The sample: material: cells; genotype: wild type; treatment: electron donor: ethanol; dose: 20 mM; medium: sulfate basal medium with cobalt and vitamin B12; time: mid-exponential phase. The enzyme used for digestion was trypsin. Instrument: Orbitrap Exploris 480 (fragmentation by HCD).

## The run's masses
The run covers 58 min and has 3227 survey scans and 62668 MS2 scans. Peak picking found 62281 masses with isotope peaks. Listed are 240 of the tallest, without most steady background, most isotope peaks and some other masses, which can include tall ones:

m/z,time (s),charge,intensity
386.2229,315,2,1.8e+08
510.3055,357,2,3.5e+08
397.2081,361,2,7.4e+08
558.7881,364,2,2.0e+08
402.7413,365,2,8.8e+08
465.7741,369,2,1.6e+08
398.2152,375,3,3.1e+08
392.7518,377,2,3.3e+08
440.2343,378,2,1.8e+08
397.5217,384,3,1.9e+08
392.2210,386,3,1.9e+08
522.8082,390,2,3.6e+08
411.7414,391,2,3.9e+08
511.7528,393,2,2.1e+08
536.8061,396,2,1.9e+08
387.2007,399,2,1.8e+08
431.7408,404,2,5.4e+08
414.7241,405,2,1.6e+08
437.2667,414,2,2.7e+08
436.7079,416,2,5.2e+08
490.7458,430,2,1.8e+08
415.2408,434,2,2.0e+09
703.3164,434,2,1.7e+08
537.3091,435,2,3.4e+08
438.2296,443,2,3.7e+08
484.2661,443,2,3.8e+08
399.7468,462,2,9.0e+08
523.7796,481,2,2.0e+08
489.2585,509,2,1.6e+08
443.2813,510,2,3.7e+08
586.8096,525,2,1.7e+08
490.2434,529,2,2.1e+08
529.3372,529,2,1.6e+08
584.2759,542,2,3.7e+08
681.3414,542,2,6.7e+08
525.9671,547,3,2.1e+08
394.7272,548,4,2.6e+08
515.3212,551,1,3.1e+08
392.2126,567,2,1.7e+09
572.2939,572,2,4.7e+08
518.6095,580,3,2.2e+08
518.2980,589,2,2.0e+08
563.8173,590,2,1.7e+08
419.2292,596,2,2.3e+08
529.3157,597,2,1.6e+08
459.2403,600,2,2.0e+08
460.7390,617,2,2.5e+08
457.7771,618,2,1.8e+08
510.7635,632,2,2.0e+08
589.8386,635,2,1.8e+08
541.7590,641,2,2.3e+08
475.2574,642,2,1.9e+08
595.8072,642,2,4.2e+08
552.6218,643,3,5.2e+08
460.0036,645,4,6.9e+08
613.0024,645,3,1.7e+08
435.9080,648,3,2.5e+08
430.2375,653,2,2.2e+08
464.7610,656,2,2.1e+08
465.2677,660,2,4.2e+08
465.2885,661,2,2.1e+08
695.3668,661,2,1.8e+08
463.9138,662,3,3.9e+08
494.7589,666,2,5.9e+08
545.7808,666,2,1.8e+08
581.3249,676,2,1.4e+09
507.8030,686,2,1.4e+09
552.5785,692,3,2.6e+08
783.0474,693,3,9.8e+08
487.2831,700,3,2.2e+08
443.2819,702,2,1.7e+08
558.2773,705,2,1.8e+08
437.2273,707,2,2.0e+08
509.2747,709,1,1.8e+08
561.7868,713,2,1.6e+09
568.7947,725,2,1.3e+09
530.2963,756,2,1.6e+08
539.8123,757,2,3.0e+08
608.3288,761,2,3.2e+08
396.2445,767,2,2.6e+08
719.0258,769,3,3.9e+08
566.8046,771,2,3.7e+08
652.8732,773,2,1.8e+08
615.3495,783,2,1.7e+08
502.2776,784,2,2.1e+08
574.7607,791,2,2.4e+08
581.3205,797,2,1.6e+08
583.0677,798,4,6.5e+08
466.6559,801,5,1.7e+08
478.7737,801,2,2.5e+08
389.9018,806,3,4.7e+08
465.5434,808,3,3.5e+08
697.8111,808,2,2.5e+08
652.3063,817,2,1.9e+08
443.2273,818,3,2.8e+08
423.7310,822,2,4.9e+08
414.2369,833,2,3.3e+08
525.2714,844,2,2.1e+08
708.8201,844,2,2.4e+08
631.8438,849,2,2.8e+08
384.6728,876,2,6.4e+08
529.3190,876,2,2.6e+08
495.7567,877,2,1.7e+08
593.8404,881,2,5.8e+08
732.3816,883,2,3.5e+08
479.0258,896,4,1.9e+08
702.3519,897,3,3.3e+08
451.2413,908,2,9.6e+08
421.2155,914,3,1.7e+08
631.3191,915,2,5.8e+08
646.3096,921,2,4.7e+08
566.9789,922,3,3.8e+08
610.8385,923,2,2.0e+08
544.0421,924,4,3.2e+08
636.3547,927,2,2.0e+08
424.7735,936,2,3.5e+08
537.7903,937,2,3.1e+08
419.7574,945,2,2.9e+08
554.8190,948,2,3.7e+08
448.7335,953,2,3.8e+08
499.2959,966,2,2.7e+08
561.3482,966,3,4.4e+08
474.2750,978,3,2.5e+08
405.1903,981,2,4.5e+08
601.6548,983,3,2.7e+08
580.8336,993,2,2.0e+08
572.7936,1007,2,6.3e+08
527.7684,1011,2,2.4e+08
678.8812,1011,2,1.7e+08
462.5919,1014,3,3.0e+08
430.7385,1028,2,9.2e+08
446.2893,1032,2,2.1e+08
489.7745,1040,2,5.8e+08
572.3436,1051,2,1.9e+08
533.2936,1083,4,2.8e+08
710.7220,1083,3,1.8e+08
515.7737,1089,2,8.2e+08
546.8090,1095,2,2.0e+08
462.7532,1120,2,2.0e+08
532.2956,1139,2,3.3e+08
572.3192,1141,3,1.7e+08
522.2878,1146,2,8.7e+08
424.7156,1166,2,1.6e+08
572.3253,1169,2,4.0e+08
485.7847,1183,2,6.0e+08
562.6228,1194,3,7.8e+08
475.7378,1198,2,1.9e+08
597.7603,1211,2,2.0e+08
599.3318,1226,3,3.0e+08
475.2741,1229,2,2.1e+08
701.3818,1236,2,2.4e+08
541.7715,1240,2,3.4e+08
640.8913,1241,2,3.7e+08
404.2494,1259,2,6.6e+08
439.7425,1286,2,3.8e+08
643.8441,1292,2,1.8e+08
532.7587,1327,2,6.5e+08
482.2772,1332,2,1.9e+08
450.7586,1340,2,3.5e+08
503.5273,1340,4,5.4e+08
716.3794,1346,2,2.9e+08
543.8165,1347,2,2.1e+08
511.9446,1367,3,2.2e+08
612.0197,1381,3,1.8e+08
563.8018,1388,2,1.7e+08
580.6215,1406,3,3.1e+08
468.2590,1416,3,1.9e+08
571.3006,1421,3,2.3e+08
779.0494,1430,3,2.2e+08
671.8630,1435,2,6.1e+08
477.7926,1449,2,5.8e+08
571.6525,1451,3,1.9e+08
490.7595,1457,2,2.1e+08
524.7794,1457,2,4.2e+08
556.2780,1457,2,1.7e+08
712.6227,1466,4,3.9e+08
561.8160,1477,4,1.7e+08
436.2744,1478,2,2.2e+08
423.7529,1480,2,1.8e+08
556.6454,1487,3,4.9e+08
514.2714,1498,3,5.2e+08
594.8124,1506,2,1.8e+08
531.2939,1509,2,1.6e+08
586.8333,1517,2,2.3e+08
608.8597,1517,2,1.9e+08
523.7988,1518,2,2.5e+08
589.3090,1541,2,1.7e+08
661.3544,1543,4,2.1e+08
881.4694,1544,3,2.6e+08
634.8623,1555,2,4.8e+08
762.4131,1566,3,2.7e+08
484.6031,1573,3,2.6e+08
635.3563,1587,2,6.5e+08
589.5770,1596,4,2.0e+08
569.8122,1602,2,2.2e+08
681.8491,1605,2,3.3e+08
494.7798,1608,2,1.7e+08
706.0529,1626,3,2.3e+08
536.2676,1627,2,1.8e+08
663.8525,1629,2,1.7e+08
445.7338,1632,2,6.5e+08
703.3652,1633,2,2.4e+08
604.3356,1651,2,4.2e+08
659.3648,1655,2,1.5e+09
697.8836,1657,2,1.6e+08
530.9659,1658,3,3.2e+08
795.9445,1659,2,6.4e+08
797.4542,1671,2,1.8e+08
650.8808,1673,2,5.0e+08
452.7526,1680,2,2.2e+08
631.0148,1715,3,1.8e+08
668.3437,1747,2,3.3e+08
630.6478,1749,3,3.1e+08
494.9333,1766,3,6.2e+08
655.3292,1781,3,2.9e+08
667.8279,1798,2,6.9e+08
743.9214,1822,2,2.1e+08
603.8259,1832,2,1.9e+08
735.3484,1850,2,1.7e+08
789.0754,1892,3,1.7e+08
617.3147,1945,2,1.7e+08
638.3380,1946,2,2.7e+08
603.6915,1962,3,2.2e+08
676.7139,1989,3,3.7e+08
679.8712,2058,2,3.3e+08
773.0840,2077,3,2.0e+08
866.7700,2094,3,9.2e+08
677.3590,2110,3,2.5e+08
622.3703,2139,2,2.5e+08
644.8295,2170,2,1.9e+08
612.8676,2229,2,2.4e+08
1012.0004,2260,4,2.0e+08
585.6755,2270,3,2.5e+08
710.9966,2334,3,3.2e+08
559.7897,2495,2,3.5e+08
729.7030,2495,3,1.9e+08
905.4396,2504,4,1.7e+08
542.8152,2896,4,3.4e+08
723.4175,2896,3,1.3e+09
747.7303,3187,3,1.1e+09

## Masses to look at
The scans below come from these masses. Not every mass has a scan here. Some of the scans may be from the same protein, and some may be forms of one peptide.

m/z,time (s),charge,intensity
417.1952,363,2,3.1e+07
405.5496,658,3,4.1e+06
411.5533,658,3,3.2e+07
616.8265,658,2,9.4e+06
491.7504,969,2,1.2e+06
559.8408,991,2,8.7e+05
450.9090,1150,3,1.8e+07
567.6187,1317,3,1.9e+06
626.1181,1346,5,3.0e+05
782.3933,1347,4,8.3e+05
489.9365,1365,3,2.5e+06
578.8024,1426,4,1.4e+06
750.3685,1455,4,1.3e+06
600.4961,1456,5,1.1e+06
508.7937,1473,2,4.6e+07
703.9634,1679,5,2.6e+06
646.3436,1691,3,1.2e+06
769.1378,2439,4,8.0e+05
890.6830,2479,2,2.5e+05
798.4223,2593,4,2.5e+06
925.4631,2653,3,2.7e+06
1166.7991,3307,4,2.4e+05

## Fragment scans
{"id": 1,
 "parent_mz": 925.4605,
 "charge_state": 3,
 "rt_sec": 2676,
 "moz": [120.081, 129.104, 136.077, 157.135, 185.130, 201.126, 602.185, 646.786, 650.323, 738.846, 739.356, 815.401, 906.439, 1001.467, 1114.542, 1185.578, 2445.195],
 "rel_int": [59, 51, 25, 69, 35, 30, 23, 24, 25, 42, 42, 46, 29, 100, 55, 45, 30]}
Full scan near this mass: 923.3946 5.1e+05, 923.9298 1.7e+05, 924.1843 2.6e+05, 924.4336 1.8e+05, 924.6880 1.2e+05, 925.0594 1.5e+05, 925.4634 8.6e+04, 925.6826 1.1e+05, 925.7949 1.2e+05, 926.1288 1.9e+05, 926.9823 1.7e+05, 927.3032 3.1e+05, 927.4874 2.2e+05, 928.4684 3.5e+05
Suggested sequence: AIEESGYRPGSEISLAIDAAASEFYK
Reliability: 0.90
Other possibilities: -
From: Enolase (eno, A0A4P6HMR9, Solidesulfovibrio carbinolicus)
Peaks accounted for:
815.401 → y7
1001.467 → y9
1114.542 → y10
1185.578 → y11
185.130 → b2
906.439 → b8
129.104 → y1-H2O
157.135 → a2
201.126 → IS internal
120.081 → imm F
136.077 → imm Y

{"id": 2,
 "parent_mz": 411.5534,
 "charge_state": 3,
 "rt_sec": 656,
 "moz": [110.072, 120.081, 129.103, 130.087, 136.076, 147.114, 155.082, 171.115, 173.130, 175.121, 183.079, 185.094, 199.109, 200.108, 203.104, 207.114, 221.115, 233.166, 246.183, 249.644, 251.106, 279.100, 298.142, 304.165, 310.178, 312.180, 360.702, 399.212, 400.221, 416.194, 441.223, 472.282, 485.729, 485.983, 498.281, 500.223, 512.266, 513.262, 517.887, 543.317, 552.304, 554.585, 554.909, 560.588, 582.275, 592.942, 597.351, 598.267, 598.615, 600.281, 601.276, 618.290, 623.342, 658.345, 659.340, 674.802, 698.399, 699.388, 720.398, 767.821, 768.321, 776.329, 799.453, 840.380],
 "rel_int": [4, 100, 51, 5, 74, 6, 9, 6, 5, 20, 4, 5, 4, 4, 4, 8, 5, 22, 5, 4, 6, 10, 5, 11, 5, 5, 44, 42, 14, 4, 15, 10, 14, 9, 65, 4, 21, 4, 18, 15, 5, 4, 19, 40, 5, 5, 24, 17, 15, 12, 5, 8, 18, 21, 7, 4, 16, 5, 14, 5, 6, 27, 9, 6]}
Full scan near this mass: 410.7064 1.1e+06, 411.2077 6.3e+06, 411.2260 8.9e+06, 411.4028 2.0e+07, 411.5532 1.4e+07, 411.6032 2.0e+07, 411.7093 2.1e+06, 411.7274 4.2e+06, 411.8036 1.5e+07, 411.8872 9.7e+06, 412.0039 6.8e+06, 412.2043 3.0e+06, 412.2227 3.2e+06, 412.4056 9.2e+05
Suggested sequence: QAAYTTVVSHR
Reliability: 0.99
Other possibilities: -
From: Enolase (eno, A0A4P6HMR9, Solidesulfovibrio carbinolicus)
Peaks accounted for:
175.121 → y1
312.180 → y2
399.212 → y3
200.108 → y3 2+
498.281 → y4
249.644 → y4 2+
597.351 → y5
698.399 → y6
799.453 → y7
183.079 → b2-NH3
416.194 → b4-H2O
618.290 → b6-H2O
110.072 → imm H
136.076 → imm Y

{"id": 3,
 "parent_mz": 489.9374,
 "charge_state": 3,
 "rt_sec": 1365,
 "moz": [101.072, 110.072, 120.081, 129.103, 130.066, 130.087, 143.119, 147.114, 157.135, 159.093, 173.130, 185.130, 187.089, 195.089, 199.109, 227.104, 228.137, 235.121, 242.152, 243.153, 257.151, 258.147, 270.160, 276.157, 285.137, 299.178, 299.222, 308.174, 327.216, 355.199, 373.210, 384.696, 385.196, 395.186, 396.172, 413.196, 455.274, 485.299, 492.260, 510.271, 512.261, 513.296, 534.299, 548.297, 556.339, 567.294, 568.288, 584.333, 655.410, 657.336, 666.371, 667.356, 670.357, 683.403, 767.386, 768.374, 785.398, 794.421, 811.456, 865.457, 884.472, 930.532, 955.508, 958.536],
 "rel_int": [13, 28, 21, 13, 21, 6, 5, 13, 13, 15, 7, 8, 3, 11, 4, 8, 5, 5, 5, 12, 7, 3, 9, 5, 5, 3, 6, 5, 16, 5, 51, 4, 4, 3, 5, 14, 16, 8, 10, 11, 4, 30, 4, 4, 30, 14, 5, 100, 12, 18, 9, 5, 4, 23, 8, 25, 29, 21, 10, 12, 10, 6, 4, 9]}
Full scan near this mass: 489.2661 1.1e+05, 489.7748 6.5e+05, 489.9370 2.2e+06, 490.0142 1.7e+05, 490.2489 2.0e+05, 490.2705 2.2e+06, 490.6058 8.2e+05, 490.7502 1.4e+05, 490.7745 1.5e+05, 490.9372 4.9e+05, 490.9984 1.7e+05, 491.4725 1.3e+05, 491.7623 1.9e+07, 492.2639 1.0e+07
Suggested sequence: RGLWAVQFHPEK
Reliability: 0.99
Other possibilities: -
From: Imidazole glycerol phosphate synthase subunit HisH (hisH, A0A4P6HKS2, Solidesulfovibrio carbinolicus)
Peaks accounted for:
147.114 → y1
276.157 → y2
373.210 → y3
510.271 → y4
657.336 → y5
785.398 → y6
884.472 → y7
955.508 → y8
327.216 → b3
513.296 → b4
257.151 → b4 2+
584.333 → b5
683.403 → b6
811.456 → b7
958.536 → b8
548.297 → b9 2+
129.103 → y1-H2O
130.087 → y1-NH3
258.147 → y2-H2O
355.199 → y3-H2O
492.260 → y4-H2O
767.386 → y6-H2O
768.374 → y6-NH3
666.371 → b6-NH3
299.222 → a3
485.299 → a4
556.339 → a5
655.410 → a6
930.532 → a8
199.109 → PE-CO internal
227.104 → PE internal
228.137 → VQ internal
235.121 → HP internal
285.137 → FH internal
413.196 → QFH internal
512.261 → VQFH internal
101.072 → imm Q
110.072 → imm H
120.081 → imm F
159.093 → imm W
Probable second peptide in the scan: IAGAVGFSTR, 2+, precursor 489.78. Ions: b2 185.130, b3 242.152, y5 567.294, y8 794.421, y9 865.457

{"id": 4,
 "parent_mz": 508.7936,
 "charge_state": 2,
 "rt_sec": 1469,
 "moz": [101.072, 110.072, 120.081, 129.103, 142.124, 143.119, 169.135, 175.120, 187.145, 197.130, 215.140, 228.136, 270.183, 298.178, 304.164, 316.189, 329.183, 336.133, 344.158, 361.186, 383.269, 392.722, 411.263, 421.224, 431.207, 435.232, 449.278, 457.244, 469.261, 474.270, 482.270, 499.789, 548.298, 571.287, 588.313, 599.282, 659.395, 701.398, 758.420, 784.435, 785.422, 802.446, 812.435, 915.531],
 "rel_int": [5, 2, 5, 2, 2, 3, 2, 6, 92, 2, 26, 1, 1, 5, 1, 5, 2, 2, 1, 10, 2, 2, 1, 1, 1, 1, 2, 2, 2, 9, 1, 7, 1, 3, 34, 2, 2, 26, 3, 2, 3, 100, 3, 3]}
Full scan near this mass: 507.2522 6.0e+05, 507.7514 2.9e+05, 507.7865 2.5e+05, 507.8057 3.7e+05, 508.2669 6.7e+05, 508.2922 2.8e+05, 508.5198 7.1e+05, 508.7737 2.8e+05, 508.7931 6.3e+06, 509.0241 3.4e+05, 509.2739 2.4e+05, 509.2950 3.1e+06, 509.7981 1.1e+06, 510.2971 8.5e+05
Suggested sequence: TLTLNLGER
Reliability: 0.99
Other possibilities: -
From: Enolase (eno, A0A4P6HMR9, Solidesulfovibrio carbinolicus)
Peaks accounted for:
175.120 → y1
304.164 → y2
361.186 → y3
474.270 → y4
588.313 → y5
701.398 → y6
802.446 → y7
915.531 → y8
215.140 → b2
316.189 → b3
344.158 → y3-NH3
457.244 → y4-NH3
571.287 → y5-NH3
784.435 → y7-H2O
785.422 → y7-NH3
392.722 → y7-H2O 2+
197.130 → b2-H2O
298.178 → b3-H2O
411.263 → b4-H2O
187.145 → a2
499.789 → precursor-H2O 2+
228.136 → LN internal
329.183 → TLN internal

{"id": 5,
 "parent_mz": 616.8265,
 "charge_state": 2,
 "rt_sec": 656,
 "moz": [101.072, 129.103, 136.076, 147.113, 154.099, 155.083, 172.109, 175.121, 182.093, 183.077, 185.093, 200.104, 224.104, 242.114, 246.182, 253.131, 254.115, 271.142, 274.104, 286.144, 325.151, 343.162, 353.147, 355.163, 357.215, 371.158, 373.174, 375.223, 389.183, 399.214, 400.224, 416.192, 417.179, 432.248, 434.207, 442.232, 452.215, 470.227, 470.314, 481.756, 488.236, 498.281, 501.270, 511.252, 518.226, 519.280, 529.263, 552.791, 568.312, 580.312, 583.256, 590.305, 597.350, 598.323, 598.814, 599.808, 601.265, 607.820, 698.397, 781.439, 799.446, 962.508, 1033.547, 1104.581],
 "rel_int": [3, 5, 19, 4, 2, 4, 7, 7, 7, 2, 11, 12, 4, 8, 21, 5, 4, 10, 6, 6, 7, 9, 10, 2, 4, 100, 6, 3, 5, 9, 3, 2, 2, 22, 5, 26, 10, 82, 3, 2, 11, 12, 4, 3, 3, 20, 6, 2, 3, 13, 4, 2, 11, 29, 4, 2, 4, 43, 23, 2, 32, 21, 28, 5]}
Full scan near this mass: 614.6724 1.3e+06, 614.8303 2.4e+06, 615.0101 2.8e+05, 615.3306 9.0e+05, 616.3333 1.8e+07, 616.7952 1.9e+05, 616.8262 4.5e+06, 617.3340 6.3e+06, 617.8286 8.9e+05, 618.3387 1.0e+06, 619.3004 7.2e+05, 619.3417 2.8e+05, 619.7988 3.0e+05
Same neutral mass as scan 2, in a different charge state and at about the same time. The peaks in common include that scan's y1, y3, y4, y5, y6 and y7.
Suggested sequence: QAAYTTVVSHR
Reliability: 0.99
Other possibilities: -
From: Enolase (eno, A0A4P6HMR9, Solidesulfovibrio carbinolicus)
Peaks accounted for:
175.121 → y1
399.214 → y3
498.281 → y4
597.350 → y5
698.397 → y6
799.446 → y7
400.224 → y7 2+
962.508 → y8
481.756 → y8 2+
1033.547 → y9
1104.581 → y10
552.791 → y10 2+
200.104 → b2
271.142 → b3
434.207 → b4
781.439 → y7-H2O
182.093 → b2-H2O
183.077 → b2-NH3
253.131 → b3-H2O
254.115 → b3-NH3
416.192 → b4-H2O
417.179 → b4-NH3
518.226 → b5-NH3
101.072 → a1
172.109 → a2
607.820 → precursor-H2O 2+
136.076 → imm Y

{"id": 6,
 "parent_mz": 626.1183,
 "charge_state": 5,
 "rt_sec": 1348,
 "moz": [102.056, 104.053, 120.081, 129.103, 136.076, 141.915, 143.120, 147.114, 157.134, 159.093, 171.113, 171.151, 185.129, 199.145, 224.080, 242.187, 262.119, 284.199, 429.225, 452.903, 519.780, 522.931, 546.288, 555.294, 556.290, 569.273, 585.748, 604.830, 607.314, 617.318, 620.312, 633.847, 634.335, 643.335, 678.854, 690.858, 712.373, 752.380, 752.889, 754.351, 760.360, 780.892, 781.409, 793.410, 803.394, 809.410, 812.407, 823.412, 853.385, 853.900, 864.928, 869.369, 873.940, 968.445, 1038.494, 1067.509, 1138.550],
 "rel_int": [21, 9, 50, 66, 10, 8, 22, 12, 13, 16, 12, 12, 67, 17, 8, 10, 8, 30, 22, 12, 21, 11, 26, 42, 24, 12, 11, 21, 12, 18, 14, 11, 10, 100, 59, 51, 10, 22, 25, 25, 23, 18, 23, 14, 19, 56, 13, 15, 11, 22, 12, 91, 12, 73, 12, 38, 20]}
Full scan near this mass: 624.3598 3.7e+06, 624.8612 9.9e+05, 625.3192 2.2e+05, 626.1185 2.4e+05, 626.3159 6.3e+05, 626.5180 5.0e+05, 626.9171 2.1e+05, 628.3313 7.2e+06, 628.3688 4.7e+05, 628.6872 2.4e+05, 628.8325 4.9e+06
Suggested sequence: KILAADGHMTAVGDEGGFAPNLKSHDEAFK
Reliability: 0.90
Other possibilities: -
From: Enolase (eno, A0A4P6HMR9, Solidesulfovibrio carbinolicus)
Peaks accounted for:
147.114 → y1
643.335 → y11 2+
429.225 → y11 3+
678.854 → y12 2+
452.903 → y12 3+
752.380 → y13 2+
780.892 → y14 2+
809.410 → y15 2+
873.940 → y16 2+
242.187 → b2
519.780 → b10 2+
555.294 → b11 2+
604.830 → b12 2+
690.858 → b14 2+
522.931 → b16 3+
812.407 → b17 2+
129.103 → y1-H2O
634.335 → y11-H2O 2+
864.928 → y16-H2O 2+
546.288 → b11-H2O 2+
803.394 → b17-H2O 2+
143.120 → AV-CO internal
157.134 → LA-CO internal
171.113 → AV internal
185.129 → LA internal
262.119 → GGF internal
102.056 → imm E
104.053 → imm M
120.081 → imm F
752.889 → y13 2+ isotope

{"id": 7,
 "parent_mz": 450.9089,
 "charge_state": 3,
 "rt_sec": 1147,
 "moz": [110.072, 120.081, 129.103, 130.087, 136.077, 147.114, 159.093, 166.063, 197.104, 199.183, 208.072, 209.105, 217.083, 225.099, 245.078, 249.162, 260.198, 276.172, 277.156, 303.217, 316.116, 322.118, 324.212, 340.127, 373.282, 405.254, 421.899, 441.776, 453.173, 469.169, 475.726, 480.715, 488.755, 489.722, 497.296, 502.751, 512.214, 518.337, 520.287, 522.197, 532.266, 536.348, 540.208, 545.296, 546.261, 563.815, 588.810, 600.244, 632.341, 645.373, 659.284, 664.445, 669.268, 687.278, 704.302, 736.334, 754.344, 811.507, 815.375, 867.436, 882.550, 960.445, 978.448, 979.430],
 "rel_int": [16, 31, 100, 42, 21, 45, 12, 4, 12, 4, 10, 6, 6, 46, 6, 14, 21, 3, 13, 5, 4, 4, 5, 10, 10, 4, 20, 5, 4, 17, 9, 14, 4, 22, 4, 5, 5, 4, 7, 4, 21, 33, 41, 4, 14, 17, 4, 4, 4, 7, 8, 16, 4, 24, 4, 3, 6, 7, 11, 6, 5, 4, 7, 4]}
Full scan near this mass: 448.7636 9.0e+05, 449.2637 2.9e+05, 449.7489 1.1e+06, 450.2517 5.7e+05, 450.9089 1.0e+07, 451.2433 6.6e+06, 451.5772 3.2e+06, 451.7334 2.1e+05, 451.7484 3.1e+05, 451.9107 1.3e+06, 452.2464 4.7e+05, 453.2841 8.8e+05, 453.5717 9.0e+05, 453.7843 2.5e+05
Suggested sequence: SHDEAFKYIIK
Reliability: 0.99
Other possibilities: -
From: Enolase (eno, A0A4P6HMR9, Solidesulfovibrio carbinolicus)
Peaks accounted for:
147.114 → y1
260.198 → y2
373.282 → y3
536.348 → y4
664.445 → y5
811.507 → y6
882.550 → y7
441.776 → y7 2+
563.815 → y9 2+
632.341 → y10 2+
421.899 → y10 3+
225.099 → b2
340.127 → b3
469.169 → b4
540.208 → b5
687.278 → b6
815.375 → b7
978.448 → b8
489.722 → b8 2+
546.261 → b9 2+
129.103 → y1-H2O
130.087 → y1-NH3
518.337 → y4-H2O
324.212 → y5-NH3 2+
497.296 → y8-H2O 2+
322.118 → b3-H2O
522.197 → b5-H2O
669.268 → b6-H2O
480.715 → b8-H2O 2+
197.104 → a2
512.214 → a5
659.284 → a6
217.083 → DE-CO internal
245.078 → DE internal
249.162 → YI-CO internal
276.172 → FK internal
277.156 → YI internal
316.116 → DEA internal
405.254 → KYI internal
453.173 → HDEA internal
110.072 → imm H
120.081 → imm F
136.077 → imm Y

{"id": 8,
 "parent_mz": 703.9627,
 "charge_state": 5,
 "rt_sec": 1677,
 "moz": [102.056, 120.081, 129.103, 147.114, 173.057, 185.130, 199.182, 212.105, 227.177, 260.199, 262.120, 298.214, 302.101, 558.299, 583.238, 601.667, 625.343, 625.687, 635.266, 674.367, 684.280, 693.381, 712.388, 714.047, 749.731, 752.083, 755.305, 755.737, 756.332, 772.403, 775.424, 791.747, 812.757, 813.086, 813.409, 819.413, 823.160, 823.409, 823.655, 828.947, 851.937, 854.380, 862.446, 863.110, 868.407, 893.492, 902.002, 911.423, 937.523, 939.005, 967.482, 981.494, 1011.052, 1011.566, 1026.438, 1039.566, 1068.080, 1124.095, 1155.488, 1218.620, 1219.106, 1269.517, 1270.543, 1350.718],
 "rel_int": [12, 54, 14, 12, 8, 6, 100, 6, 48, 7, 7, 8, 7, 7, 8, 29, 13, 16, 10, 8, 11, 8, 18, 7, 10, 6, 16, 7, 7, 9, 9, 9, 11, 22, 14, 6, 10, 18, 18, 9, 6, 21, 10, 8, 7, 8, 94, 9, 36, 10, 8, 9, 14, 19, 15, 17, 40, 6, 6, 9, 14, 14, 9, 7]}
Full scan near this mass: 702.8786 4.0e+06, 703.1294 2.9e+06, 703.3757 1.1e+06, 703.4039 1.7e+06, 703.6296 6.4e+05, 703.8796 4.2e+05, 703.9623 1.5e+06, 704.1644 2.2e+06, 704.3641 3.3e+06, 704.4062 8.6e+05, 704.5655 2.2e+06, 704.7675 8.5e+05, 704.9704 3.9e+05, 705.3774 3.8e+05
Suggested sequence: ILAADGHMTAVGDEGGFAPNLKSHDEAFKYIIK
Reliability: 0.90
Other possibilities: -
From: Enolase (eno, A0A4P6HMR9, Solidesulfovibrio carbinolicus)
Peaks accounted for:
147.114 → y1
260.199 → y2
1350.718 → y11
902.002 → y15 2+
601.667 → y15 3+
937.523 → y16 2+
625.343 → y16 3+
1011.052 → y17 2+
674.367 → y17 3+
1039.566 → y18 2+
693.381 → y18 3+
1068.080 → y19 2+
712.388 → y19 3+
1218.620 → y22 2+
812.757 → y22 3+
227.177 → b2
298.214 → b3
981.494 → b10
129.103 → y1-H2O
893.492 → y15-NH3 2+
1124.095 → y20-NH3 2+
199.182 → a2
173.057 → DG internal
185.130 → LA internal
212.105 → PN internal
262.120 → GGF internal
302.101 → GDE internal
102.056 → imm E
120.081 → imm F
813.086 → y22 3+ isotope

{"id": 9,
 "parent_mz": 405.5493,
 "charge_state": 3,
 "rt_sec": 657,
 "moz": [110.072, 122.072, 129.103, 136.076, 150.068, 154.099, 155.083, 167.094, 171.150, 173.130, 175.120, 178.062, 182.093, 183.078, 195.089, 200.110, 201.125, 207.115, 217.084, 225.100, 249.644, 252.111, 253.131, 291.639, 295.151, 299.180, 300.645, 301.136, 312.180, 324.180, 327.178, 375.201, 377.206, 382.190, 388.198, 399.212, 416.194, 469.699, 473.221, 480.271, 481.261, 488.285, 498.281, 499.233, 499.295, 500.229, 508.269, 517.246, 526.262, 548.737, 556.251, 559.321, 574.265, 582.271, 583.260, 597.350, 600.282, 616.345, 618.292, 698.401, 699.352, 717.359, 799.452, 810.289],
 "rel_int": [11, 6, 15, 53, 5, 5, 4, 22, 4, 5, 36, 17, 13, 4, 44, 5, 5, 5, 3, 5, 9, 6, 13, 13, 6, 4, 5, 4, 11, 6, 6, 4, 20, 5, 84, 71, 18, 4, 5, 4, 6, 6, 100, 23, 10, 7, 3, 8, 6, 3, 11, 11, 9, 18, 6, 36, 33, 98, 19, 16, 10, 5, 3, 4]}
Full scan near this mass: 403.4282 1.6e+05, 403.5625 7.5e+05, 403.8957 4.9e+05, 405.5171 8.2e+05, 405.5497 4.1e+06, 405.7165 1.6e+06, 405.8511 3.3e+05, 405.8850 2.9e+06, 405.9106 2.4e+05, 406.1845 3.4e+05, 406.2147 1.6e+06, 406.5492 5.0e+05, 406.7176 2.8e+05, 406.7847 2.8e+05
Against scan 2, this peptide measures about 18.01 Da lighter. The peaks in common include scan 2's y1, y2, y3, y3 2+, y4, y4 2+, y5 and y6.
Suggested sequence: QAAYT[Dehydrated]TVVSHR
Reliability: 0.75
Other possibilities: -
From: Enolase (eno, A0A4P6HMR9, Solidesulfovibrio carbinolicus), if the peptide is right
Peaks accounted for:
175.120 → y1
312.180 → y2
399.212 → y3
200.110 → y3 2+
498.281 → y4
249.644 → y4 2+
597.350 → y5
299.180 → y5 2+
698.401 → y6
508.269 → y9 2+
517.246 → b5
618.292 → b6
717.359 → b7
295.151 → y2-NH3
382.190 → y3-NH3
480.271 → y4-H2O
182.093 → b2-H2O
183.078 → b2-NH3
253.131 → b3-H2O
416.194 → b4-H2O
499.233 → b5-H2O
600.282 → b6-H2O
699.352 → b7-H2O
173.130 → TV-CO internal
201.125 → TV internal
225.100 → SH internal
110.072 → imm H
136.076 → imm Y

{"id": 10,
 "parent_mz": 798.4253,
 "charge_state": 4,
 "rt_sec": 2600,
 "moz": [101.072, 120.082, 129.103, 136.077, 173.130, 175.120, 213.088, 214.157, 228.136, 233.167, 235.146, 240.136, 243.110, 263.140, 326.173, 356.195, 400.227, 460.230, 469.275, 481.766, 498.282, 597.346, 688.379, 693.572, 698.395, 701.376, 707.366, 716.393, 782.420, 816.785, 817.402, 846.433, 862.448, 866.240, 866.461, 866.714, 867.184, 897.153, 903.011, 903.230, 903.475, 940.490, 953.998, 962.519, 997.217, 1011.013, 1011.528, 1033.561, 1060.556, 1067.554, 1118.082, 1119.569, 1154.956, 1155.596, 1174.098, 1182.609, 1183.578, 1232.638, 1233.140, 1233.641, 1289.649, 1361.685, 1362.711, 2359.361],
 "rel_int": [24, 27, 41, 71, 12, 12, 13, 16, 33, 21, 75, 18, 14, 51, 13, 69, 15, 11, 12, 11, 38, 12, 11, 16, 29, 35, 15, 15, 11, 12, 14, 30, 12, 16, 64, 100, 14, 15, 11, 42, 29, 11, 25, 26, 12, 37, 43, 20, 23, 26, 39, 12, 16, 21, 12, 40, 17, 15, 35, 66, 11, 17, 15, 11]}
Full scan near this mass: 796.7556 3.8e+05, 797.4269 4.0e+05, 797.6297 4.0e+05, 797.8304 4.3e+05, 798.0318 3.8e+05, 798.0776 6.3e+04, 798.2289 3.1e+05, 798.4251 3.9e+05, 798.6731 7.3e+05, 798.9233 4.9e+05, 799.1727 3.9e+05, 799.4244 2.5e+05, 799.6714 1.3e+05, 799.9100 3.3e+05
Relative to scan 5, the neutral mass is about 1958.03 Da heavier. The peaks in common include scan 5's y1, y4, y5, y6, y7 2+, y8, y8 2+ and y9.
Suggested sequence: LNQIGTVTETLDTIEMAKQAAYTTVVSHR
Reliability: 0.99
Other possibilities: -
From: Enolase (eno, A0A4P6HMR9, Solidesulfovibrio carbinolicus)
Peaks accounted for:
175.120 → y1
498.282 → y4
597.346 → y5
698.395 → y6
400.227 → y7 2+
962.519 → y8
481.766 → y8 2+
1033.561 → y9
1232.638 → y11
716.393 → y13 2+
846.433 → y15 2+
1011.013 → y18 2+
1067.554 → y19 2+
1118.082 → y20 2+
1182.609 → y21 2+
1233.140 → y22 2+
1361.685 → y25 2+
228.136 → b2
356.195 → b3
469.275 → b4
782.420 → y7-NH3
1174.098 → y21-NH3 2+
101.072 → imm Q
136.077 → imm Y
1233.641 → y22 2+ isotope

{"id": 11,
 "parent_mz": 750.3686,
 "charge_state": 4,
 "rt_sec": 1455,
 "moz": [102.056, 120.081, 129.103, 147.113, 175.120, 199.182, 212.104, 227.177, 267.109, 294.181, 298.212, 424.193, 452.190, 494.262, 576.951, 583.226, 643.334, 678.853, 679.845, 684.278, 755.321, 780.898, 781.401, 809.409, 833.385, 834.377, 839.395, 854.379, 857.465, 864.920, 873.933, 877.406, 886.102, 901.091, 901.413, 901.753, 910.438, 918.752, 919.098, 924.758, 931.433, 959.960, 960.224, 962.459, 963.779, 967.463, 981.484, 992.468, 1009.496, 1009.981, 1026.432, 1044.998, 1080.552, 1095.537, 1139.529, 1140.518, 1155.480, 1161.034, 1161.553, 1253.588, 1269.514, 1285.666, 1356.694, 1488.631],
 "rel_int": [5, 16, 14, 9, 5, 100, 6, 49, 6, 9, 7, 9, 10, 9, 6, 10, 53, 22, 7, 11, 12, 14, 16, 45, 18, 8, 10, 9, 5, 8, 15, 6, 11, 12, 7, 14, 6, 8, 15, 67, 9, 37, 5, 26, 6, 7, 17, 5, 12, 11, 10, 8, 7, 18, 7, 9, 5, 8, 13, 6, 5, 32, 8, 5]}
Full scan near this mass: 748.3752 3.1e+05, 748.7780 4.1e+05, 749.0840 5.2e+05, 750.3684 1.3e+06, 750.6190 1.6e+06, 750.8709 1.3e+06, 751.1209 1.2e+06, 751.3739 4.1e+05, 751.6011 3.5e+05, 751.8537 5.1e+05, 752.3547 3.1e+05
Relative to scan 6, this peptide measures about 128.11 Da lighter. The peaks in common include that scan's y1, y11 2+, y12 2+, y14 2+ and y16 2+.
Suggested sequence: ILAADGHMTAVGDEGGFAPNLKSHDEAFK
Reliability: 0.99
Other possibilities: -
From: Enolase (eno, A0A4P6HMR9, Solidesulfovibrio carbinolicus)
Peaks accounted for:
147.113 → y1
294.181 → y2
494.262 → y4
833.385 → y7
1285.666 → y11
643.334 → y11 2+
1356.694 → y12
678.853 → y12 2+
780.898 → y14 2+
873.933 → y16 2+
931.433 → y17 2+
959.960 → y18 2+
1009.496 → y19 2+
1044.998 → y20 2+
1095.537 → y21 2+
1161.034 → y22 2+
877.406 → y25 3+
901.091 → y26 3+
924.758 → y27 3+
962.459 → y28 3+
227.177 → b2
298.212 → b3
809.409 → b8
910.438 → b9
981.484 → b10
1080.552 → b11
129.103 → y1-H2O
864.920 → y16-H2O 2+
199.182 → a2
781.401 → a8
212.104 → PN internal
102.056 → imm E
120.081 → imm F

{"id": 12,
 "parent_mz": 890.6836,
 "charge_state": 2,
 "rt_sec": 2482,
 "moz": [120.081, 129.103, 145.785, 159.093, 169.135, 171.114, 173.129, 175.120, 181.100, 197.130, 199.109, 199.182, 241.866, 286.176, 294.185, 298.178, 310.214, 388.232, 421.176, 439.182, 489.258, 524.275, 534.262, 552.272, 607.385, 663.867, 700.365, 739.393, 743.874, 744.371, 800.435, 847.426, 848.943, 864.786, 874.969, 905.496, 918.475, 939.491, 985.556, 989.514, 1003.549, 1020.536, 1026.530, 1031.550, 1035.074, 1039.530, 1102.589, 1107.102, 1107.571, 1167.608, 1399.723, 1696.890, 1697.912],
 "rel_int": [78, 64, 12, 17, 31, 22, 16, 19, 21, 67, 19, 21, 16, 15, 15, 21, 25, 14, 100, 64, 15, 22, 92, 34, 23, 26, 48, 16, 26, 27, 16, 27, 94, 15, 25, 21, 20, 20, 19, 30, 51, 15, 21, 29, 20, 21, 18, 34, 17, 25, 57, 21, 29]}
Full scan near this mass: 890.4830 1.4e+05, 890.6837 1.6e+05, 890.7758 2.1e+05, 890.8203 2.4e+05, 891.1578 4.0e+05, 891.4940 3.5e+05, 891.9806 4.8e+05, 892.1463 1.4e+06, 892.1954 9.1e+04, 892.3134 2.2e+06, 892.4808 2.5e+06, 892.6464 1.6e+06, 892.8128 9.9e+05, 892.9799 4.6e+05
Suggested sequence: unidentified

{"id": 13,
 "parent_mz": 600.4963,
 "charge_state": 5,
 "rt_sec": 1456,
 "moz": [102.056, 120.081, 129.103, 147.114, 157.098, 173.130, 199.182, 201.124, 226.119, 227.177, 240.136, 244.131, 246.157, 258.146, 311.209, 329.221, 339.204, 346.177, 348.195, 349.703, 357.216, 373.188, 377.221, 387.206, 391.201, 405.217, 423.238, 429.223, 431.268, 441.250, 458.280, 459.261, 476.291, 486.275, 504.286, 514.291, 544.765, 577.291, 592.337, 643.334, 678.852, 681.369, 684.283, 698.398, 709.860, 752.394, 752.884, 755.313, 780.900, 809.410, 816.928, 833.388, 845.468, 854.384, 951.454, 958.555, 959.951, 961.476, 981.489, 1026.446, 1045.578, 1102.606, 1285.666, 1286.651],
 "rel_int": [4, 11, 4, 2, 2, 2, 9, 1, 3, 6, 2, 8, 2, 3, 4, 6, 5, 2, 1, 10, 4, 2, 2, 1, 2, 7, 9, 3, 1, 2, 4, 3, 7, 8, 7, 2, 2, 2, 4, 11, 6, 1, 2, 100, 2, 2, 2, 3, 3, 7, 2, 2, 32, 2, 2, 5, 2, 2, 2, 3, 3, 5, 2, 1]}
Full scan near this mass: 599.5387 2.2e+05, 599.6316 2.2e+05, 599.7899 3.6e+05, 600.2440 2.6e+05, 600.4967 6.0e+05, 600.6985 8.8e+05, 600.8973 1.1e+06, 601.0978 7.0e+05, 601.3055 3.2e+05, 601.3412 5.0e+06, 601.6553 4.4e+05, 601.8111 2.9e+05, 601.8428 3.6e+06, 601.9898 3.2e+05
The same neutral mass as scan 11, at another charge and at about the same time. The peaks in common include that scan's b10, y1, y7, y11, y11 2+, y12 2+, y14 2+ and y18 2+.
Suggested sequence: ILAADGHMTAVGDEGGFAPNLKSHDEAFK
Reliability: 0.90
Other possibilities: -
From: Enolase (eno, A0A4P6HMR9, Solidesulfovibrio carbinolicus)
Peaks accounted for:
147.114 → y1
833.388 → y7
961.476 → y8
1285.666 → y11
643.334 → y11 2+
429.223 → y11 3+
678.852 → y12 2+
752.394 → y13 2+
780.900 → y14 2+
959.951 → y18 2+
227.177 → b2
809.410 → b8
981.489 → b10
951.454 → b28 3+
129.103 → y1-H2O
348.195 → y3-NH3
199.182 → a2
311.209 → LKS-H2O internal
329.221 → LKS internal
373.188 → GFAP internal
102.056 → imm E
120.081 → imm F
Probable second peptide in the scan: VGSLFPQQVAR, 2+, precursor 601.34. Ions: b2 157.098, b3 244.131, y2 246.157, b4 357.216, b5 504.286, y6 698.398, y7 845.468, y8 958.555, y9 1045.578, y10 1102.606

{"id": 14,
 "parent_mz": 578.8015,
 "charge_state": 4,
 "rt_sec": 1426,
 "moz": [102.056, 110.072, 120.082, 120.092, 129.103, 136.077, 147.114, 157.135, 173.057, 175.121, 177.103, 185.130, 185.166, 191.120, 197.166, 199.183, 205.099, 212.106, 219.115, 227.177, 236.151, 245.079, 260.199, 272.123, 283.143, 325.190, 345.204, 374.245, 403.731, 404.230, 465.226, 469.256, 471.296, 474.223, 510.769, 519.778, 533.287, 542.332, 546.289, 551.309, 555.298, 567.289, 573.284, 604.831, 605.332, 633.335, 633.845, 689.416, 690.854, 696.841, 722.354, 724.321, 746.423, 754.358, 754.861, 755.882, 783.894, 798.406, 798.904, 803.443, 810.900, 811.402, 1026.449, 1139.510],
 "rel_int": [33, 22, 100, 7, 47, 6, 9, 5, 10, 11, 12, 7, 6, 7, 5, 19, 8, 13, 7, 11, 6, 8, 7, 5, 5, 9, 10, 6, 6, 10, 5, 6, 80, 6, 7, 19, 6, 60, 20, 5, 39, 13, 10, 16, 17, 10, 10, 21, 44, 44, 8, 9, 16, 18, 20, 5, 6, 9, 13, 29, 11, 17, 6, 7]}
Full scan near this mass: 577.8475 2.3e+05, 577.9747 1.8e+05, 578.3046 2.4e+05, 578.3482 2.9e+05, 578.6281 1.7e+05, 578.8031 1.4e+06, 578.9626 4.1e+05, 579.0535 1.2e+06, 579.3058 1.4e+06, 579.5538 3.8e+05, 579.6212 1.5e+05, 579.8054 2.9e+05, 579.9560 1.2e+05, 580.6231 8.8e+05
Against scan 6, this peptide measures about 814.38 Da lighter. Recurring here: that scan's b10 2+, b11 2+, b12 2+, b14 2+ and y1. Moved by the same mass, divided by the ion's charge: scan 6's y11 2+ to 236.151 (y4 2+ here).
Suggested sequence: KILAADGHMTAVGDEGGFAPNLK
Reliability: 0.99
Other possibilities: -
From: Enolase (eno, A0A4P6HMR9, Solidesulfovibrio carbinolicus)
Peaks accounted for:
147.114 → y1
260.199 → y2
374.245 → y3
471.296 → y4
236.151 → y4 2+
542.332 → y5
689.416 → y6
345.204 → y6 2+
746.423 → y7
803.443 → y8
403.731 → b8 2+
469.256 → b9 2+
519.778 → b10 2+
555.298 → b11 2+
604.831 → b12 2+
633.335 → b13 2+
690.854 → b14 2+
783.894 → b16 2+
129.103 → y1-H2O
510.769 → b10-H2O 2+
546.289 → b11-H2O 2+
157.135 → LA-CO internal
173.057 → DG internal
177.103 → GF-CO internal
185.130 → LA internal
191.120 → FA-CO internal
199.183 → IL-CO internal
205.099 → GF internal
212.106 → PN internal
219.115 → FA internal
227.177 → IL internal
245.079 → DE internal
283.143 → APN internal
325.190 → PNL internal
102.056 → imm E
110.072 → imm H
120.082 → imm F
605.332 → b12 2+ isotope

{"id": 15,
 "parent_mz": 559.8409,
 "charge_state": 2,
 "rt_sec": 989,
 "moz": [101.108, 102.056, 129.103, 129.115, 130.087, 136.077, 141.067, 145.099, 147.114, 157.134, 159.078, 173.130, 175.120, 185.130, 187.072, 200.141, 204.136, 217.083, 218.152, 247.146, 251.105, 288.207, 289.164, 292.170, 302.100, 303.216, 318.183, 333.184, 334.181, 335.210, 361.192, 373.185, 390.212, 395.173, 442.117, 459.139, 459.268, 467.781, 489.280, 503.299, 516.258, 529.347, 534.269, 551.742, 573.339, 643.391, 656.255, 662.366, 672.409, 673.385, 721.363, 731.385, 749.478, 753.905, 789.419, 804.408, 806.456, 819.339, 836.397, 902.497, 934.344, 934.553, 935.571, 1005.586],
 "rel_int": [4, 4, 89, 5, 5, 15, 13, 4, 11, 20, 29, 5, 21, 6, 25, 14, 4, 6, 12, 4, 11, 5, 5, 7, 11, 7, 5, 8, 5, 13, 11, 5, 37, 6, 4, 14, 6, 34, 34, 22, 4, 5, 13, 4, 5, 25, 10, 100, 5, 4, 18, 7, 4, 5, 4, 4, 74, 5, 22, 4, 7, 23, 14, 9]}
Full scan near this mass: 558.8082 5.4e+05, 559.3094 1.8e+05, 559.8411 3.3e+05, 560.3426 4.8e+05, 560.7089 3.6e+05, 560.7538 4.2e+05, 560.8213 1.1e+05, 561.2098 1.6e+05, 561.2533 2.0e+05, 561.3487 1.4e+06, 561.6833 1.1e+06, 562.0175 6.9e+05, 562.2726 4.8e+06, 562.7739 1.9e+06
Suggested sequence: LAKYNQLLR
Reliability: 0.99
Other possibilities: -
From: Enolase (eno, A0A4P6HMR9, Solidesulfovibrio carbinolicus)
Peaks accounted for:
175.120 → y1
288.207 → y2
529.347 → y4
643.391 → y5
806.456 → y6
934.553 → y7
467.781 → y7 2+
1005.586 → y8
503.299 → y8 2+
185.130 → b2
459.268 → b4-NH3
157.134 → a2
534.269 → KYNQ internal
101.108 → imm K
129.115 → imm R
136.077 → imm Y

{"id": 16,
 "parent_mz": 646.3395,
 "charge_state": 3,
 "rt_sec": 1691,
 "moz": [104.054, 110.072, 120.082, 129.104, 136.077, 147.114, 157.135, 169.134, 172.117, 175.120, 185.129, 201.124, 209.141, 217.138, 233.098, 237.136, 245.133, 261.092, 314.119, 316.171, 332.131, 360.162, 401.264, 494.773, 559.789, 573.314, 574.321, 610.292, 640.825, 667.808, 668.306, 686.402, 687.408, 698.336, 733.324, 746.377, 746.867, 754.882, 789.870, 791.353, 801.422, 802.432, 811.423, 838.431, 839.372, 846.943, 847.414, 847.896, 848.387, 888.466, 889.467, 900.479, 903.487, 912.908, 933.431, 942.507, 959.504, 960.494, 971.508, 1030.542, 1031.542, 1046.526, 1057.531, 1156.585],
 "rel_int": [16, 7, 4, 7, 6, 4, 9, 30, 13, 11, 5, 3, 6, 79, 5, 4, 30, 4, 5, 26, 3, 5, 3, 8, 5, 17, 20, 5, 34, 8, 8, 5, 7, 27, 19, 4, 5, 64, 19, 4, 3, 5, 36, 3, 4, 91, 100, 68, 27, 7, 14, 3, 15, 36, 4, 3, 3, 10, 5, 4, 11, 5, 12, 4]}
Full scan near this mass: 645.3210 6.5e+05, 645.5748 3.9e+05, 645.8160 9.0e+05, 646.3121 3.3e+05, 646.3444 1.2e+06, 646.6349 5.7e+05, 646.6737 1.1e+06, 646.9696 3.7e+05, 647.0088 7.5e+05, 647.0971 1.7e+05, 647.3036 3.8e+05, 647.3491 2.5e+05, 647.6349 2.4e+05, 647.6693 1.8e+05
Suggested sequence: MLAILDYEAGNQTSVRR
Reliability: 0.99
Other possibilities: -
From: Imidazole glycerol phosphate synthase subunit HisH (hisH, A0A4P6HKS2, Solidesulfovibrio carbinolicus)
Peaks accounted for:
175.120 → y1
494.773 → y9 2+
640.825 → y11 2+
698.336 → y12 2+
754.882 → y13 2+
811.423 → y14 2+
846.943 → y15 2+
903.487 → y16 2+
245.133 → b2
316.171 → b3
900.479 → y8-NH3
971.508 → y9-NH3
838.431 → y15-NH3 2+
217.138 → a2
157.135 → LA-CO internal
185.129 → LA internal
104.054 → imm M
136.077 → imm Y

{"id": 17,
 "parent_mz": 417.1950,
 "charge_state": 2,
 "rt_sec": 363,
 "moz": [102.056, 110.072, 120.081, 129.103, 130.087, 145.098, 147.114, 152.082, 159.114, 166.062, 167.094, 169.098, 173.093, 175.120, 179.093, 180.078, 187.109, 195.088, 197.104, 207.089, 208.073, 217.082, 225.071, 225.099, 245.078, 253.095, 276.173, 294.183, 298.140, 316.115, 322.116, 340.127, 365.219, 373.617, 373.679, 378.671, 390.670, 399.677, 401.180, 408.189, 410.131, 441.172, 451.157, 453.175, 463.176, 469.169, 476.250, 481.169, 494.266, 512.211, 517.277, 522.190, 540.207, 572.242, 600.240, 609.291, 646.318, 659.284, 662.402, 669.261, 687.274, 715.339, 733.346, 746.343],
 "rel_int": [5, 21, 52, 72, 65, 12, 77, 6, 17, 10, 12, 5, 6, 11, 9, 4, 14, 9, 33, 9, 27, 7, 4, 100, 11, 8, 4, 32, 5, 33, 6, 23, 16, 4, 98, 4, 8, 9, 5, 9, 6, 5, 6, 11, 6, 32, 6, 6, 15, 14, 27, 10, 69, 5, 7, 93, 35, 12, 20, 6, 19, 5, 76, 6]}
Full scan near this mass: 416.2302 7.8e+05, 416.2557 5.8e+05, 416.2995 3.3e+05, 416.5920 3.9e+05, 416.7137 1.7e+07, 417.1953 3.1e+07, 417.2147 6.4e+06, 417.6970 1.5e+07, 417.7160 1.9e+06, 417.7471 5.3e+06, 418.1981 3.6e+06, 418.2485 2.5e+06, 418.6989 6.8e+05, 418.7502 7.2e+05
Compared with scan 7, the neutral mass is about 517.33 Da lighter. Recurring here: that scan's b2, b3, b4, b5, b6 and y1. Shifted by that mass, divided by the ion's charge: scan 7's y6 to 294.183 (y2 here), y7 to 365.219 (y3 here), y10 2+ to 373.679 (y6 2+ here).
Suggested sequence: SHDEAFK
Reliability: 0.99
Other possibilities: -
From: Enolase (eno, A0A4P6HMR9, Solidesulfovibrio carbinolicus)
Peaks accounted for:
147.114 → y1
294.183 → y2
365.219 → y3
494.266 → y4
609.291 → y5
746.343 → y6
373.679 → y6 2+
225.099 → b2
340.127 → b3
469.169 → b4
540.207 → b5
687.274 → b6
129.103 → y1-H2O
130.087 → y1-NH3
276.173 → y2-H2O
476.250 → y4-H2O
207.089 → b2-H2O
322.116 → b3-H2O
451.157 → b4-H2O
669.261 → b6-H2O
197.104 → a2
441.172 → a4
512.211 → a5
659.284 → a6
408.189 → precursor-H2O 2+
217.082 → DE-CO internal
245.078 → DE internal
253.095 → HD internal
316.115 → DEA internal
453.175 → HDEA internal
102.056 → imm E
110.072 → imm H
120.081 → imm F

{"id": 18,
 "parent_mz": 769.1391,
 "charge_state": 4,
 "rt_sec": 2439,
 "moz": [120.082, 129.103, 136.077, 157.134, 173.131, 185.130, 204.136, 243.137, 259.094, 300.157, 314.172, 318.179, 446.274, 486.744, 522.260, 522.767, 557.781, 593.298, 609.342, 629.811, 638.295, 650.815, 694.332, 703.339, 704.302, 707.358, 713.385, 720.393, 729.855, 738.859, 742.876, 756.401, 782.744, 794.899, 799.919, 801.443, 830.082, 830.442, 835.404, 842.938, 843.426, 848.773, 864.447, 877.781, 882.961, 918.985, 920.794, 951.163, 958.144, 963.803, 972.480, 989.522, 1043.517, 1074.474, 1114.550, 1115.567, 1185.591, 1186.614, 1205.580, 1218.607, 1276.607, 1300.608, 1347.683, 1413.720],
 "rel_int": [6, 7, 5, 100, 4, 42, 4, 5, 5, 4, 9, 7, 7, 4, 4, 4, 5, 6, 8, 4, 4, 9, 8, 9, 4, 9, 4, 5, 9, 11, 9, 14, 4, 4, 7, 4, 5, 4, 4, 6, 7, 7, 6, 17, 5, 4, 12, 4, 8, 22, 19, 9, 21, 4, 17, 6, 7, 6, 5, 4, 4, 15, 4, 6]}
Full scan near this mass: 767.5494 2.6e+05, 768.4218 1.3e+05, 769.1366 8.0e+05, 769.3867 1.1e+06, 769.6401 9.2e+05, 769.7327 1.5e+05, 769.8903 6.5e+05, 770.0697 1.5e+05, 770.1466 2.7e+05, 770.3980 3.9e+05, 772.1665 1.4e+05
Relative to scan 1, the neutral mass is about 299.17 Da heavier. Recurring here: that scan's b2. Moved by the same mass: that scan's y7 to 1114.550 (y10 here), y9 to 1300.608 (y12 here), y10 to 1413.720 (y13 here).
Suggested sequence: AIEESGYRPGSEISLAIDAAASEFYKNGK
Reliability: 0.99
Other possibilities: -
From: Enolase (eno, A0A4P6HMR9, Solidesulfovibrio carbinolicus)
Peaks accounted for:
204.136 → y2
318.179 → y3
446.274 → y4
609.342 → y5
756.401 → y6
972.480 → y8
486.744 → y8 2+
1043.517 → y9
522.260 → y9 2+
1114.550 → y10
557.781 → y10 2+
1185.591 → y11
593.298 → y11 2+
1300.608 → y12
650.815 → y12 2+
1413.720 → y13
707.358 → y13 2+
742.876 → y14 2+
842.938 → y16 2+
848.773 → y24 3+
877.781 → y25 3+
920.794 → y26 3+
963.803 → y27 3+
185.130 → b2
314.172 → b3
738.859 → b14 2+
129.103 → y1-H2O
729.855 → b14-H2O 2+
157.134 → a2
243.137 → IE internal
259.094 → EE internal
300.157 → AID internal
120.082 → imm F
136.077 → imm Y
522.767 → y9 2+ isotope

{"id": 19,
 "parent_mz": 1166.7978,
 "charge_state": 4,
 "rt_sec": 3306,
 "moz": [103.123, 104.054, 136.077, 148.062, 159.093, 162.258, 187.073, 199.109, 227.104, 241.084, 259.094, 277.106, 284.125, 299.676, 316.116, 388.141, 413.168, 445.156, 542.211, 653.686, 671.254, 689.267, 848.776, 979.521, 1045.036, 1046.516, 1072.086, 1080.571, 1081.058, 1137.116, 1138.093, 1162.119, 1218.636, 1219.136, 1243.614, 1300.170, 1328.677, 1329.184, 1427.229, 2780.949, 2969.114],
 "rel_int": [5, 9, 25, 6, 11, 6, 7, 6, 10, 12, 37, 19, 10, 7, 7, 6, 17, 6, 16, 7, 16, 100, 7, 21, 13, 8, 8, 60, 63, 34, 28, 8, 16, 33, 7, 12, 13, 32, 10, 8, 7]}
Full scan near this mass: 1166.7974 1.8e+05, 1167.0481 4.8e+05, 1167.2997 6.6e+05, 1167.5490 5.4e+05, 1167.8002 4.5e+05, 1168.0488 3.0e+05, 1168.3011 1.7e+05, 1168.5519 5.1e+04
Suggested sequence: LAKYNQLLRIEEELEDMAIYYGPVMAGQWYEEEPEGEEE
Reliability: 0.90
Other possibilities: -
From: Enolase (eno, A0A4P6HMR9, Solidesulfovibrio carbinolicus)
Peaks accounted for:
148.062 → y1
277.106 → y2
689.267 → y6
979.521 → b16 2+
1045.036 → b17 2+
1080.571 → b18 2+
1137.116 → b19 2+
1218.636 → b20 2+
1300.170 → b21 2+
1328.677 → b22 2+
259.094 → y2-H2O
388.141 → y3-H2O
445.156 → y4-H2O
671.254 → y6-H2O
187.073 → EG internal
199.109 → EP-CO internal
227.104 → EP internal
284.125 → PEG internal
316.116 → EGE internal
413.168 → EPEG internal
542.211 → PEGEE internal
104.054 → imm M
136.077 → imm Y
159.093 → imm W
1219.136 → b20 2+ isotope
1329.184 → b22 2+ isotope

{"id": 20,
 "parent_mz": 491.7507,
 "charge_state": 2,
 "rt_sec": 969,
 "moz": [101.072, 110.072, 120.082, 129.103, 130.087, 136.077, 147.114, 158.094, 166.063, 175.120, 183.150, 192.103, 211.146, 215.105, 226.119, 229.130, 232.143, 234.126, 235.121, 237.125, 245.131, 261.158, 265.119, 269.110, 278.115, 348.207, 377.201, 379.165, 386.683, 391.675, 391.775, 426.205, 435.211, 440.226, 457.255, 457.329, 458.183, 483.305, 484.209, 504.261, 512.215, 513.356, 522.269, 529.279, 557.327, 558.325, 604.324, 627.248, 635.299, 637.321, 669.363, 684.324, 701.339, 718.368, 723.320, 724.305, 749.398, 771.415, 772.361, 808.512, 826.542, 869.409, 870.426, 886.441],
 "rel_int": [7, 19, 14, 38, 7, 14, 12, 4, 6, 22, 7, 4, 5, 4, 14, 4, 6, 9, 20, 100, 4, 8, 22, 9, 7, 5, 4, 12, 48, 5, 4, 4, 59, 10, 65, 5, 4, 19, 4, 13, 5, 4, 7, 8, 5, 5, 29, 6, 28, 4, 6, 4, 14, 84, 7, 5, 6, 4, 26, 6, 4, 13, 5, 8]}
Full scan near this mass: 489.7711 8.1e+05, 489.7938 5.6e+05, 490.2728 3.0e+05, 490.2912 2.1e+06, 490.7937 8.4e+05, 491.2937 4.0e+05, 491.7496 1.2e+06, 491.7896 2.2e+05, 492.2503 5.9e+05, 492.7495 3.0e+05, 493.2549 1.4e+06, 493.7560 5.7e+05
Suggested sequence: IPHMGWNK
Reliability: 0.90
Other possibilities: -
From: Imidazole glycerol phosphate synthase subunit HisH (hisH, A0A4P6HKS2, Solidesulfovibrio carbinolicus)
Peaks accounted for:
147.114 → y1
261.158 → y2
504.261 → y4
635.299 → y5
772.361 → y6
386.683 → y6 2+
869.409 → y7
435.211 → y7 2+
211.146 → b2
348.207 → b3
129.103 → y1-H2O
130.087 → y1-NH3
183.150 → a2
512.215 → HMGW internal
110.072 → imm H
Probable second peptide in the scan: TYNFPQGR, 2+, precursor 491.74. Ions: y1 175.120, y2 232.143, b2 265.119, b3 379.165, y4 457.255, y5 604.324, y6 718.368

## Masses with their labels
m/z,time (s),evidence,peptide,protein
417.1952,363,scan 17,SHDEAFK,eno
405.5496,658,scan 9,QAAYT[Dehydrated]TVVSHR (uncertain),"eno, if the peptide is right"
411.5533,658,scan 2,QAAYTTVVSHR,eno
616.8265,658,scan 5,QAAYTTVVSHR,eno
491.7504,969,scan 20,IPHMGWNK,hisH
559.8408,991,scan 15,LAKYNQLLR,eno
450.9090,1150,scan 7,SHDEAFKYIIK,eno
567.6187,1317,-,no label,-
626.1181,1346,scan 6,KILAADGHMTAVGDEGGFAPNLKSHDEAFK,eno
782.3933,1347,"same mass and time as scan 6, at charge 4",KILAADGHMTAVGDEGGFAPNLKSHDEAFK,eno
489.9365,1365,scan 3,RGLWAVQFHPEK,hisH
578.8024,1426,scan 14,KILAADGHMTAVGDEGGFAPNLK,eno
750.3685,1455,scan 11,ILAADGHMTAVGDEGGFAPNLKSHDEAFK,eno
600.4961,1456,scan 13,ILAADGHMTAVGDEGGFAPNLKSHDEAFK,eno
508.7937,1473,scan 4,TLTLNLGER,eno
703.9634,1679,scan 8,ILAADGHMTAVGDEGGFAPNLKSHDEAFKYIIK,eno
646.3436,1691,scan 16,MLAILDYEAGNQTSVRR,hisH
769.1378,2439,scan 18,AIEESGYRPGSEISLAIDAAASEFYKNGK,eno
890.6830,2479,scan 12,no label,-
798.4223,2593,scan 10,LNQIGTVTETLDTIEMAKQAAYTTVVSHR,eno
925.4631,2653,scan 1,AIEESGYRPGSEISLAIDAAASEFYK,eno
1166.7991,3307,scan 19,LAKYNQLLRIEEELEDMAIYYGPVMAGQWYEEEPEGEEE,eno

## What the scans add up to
- Scans 1, 2, 4, 5, 6, 7, 8, 10, 11, 13, 14, 15, 17, 18 and 19: 13 peptides of Enolase (eno, A0A4P6HMR9, Solidesulfovibrio carbinolicus). These scans cover residues 191-253, 298-306, 338-366 and 398-436 of its 436 residues. Scan 9 may belong here too.
- Scans 3, 16 and 20: 3 peptides of Imidazole glycerol phosphate synthase subunit HisH (hisH, A0A4P6HKS2, Solidesulfovibrio carbinolicus). These scans cover residues 1-17, 121-128 and 179-190 of its 209 residues.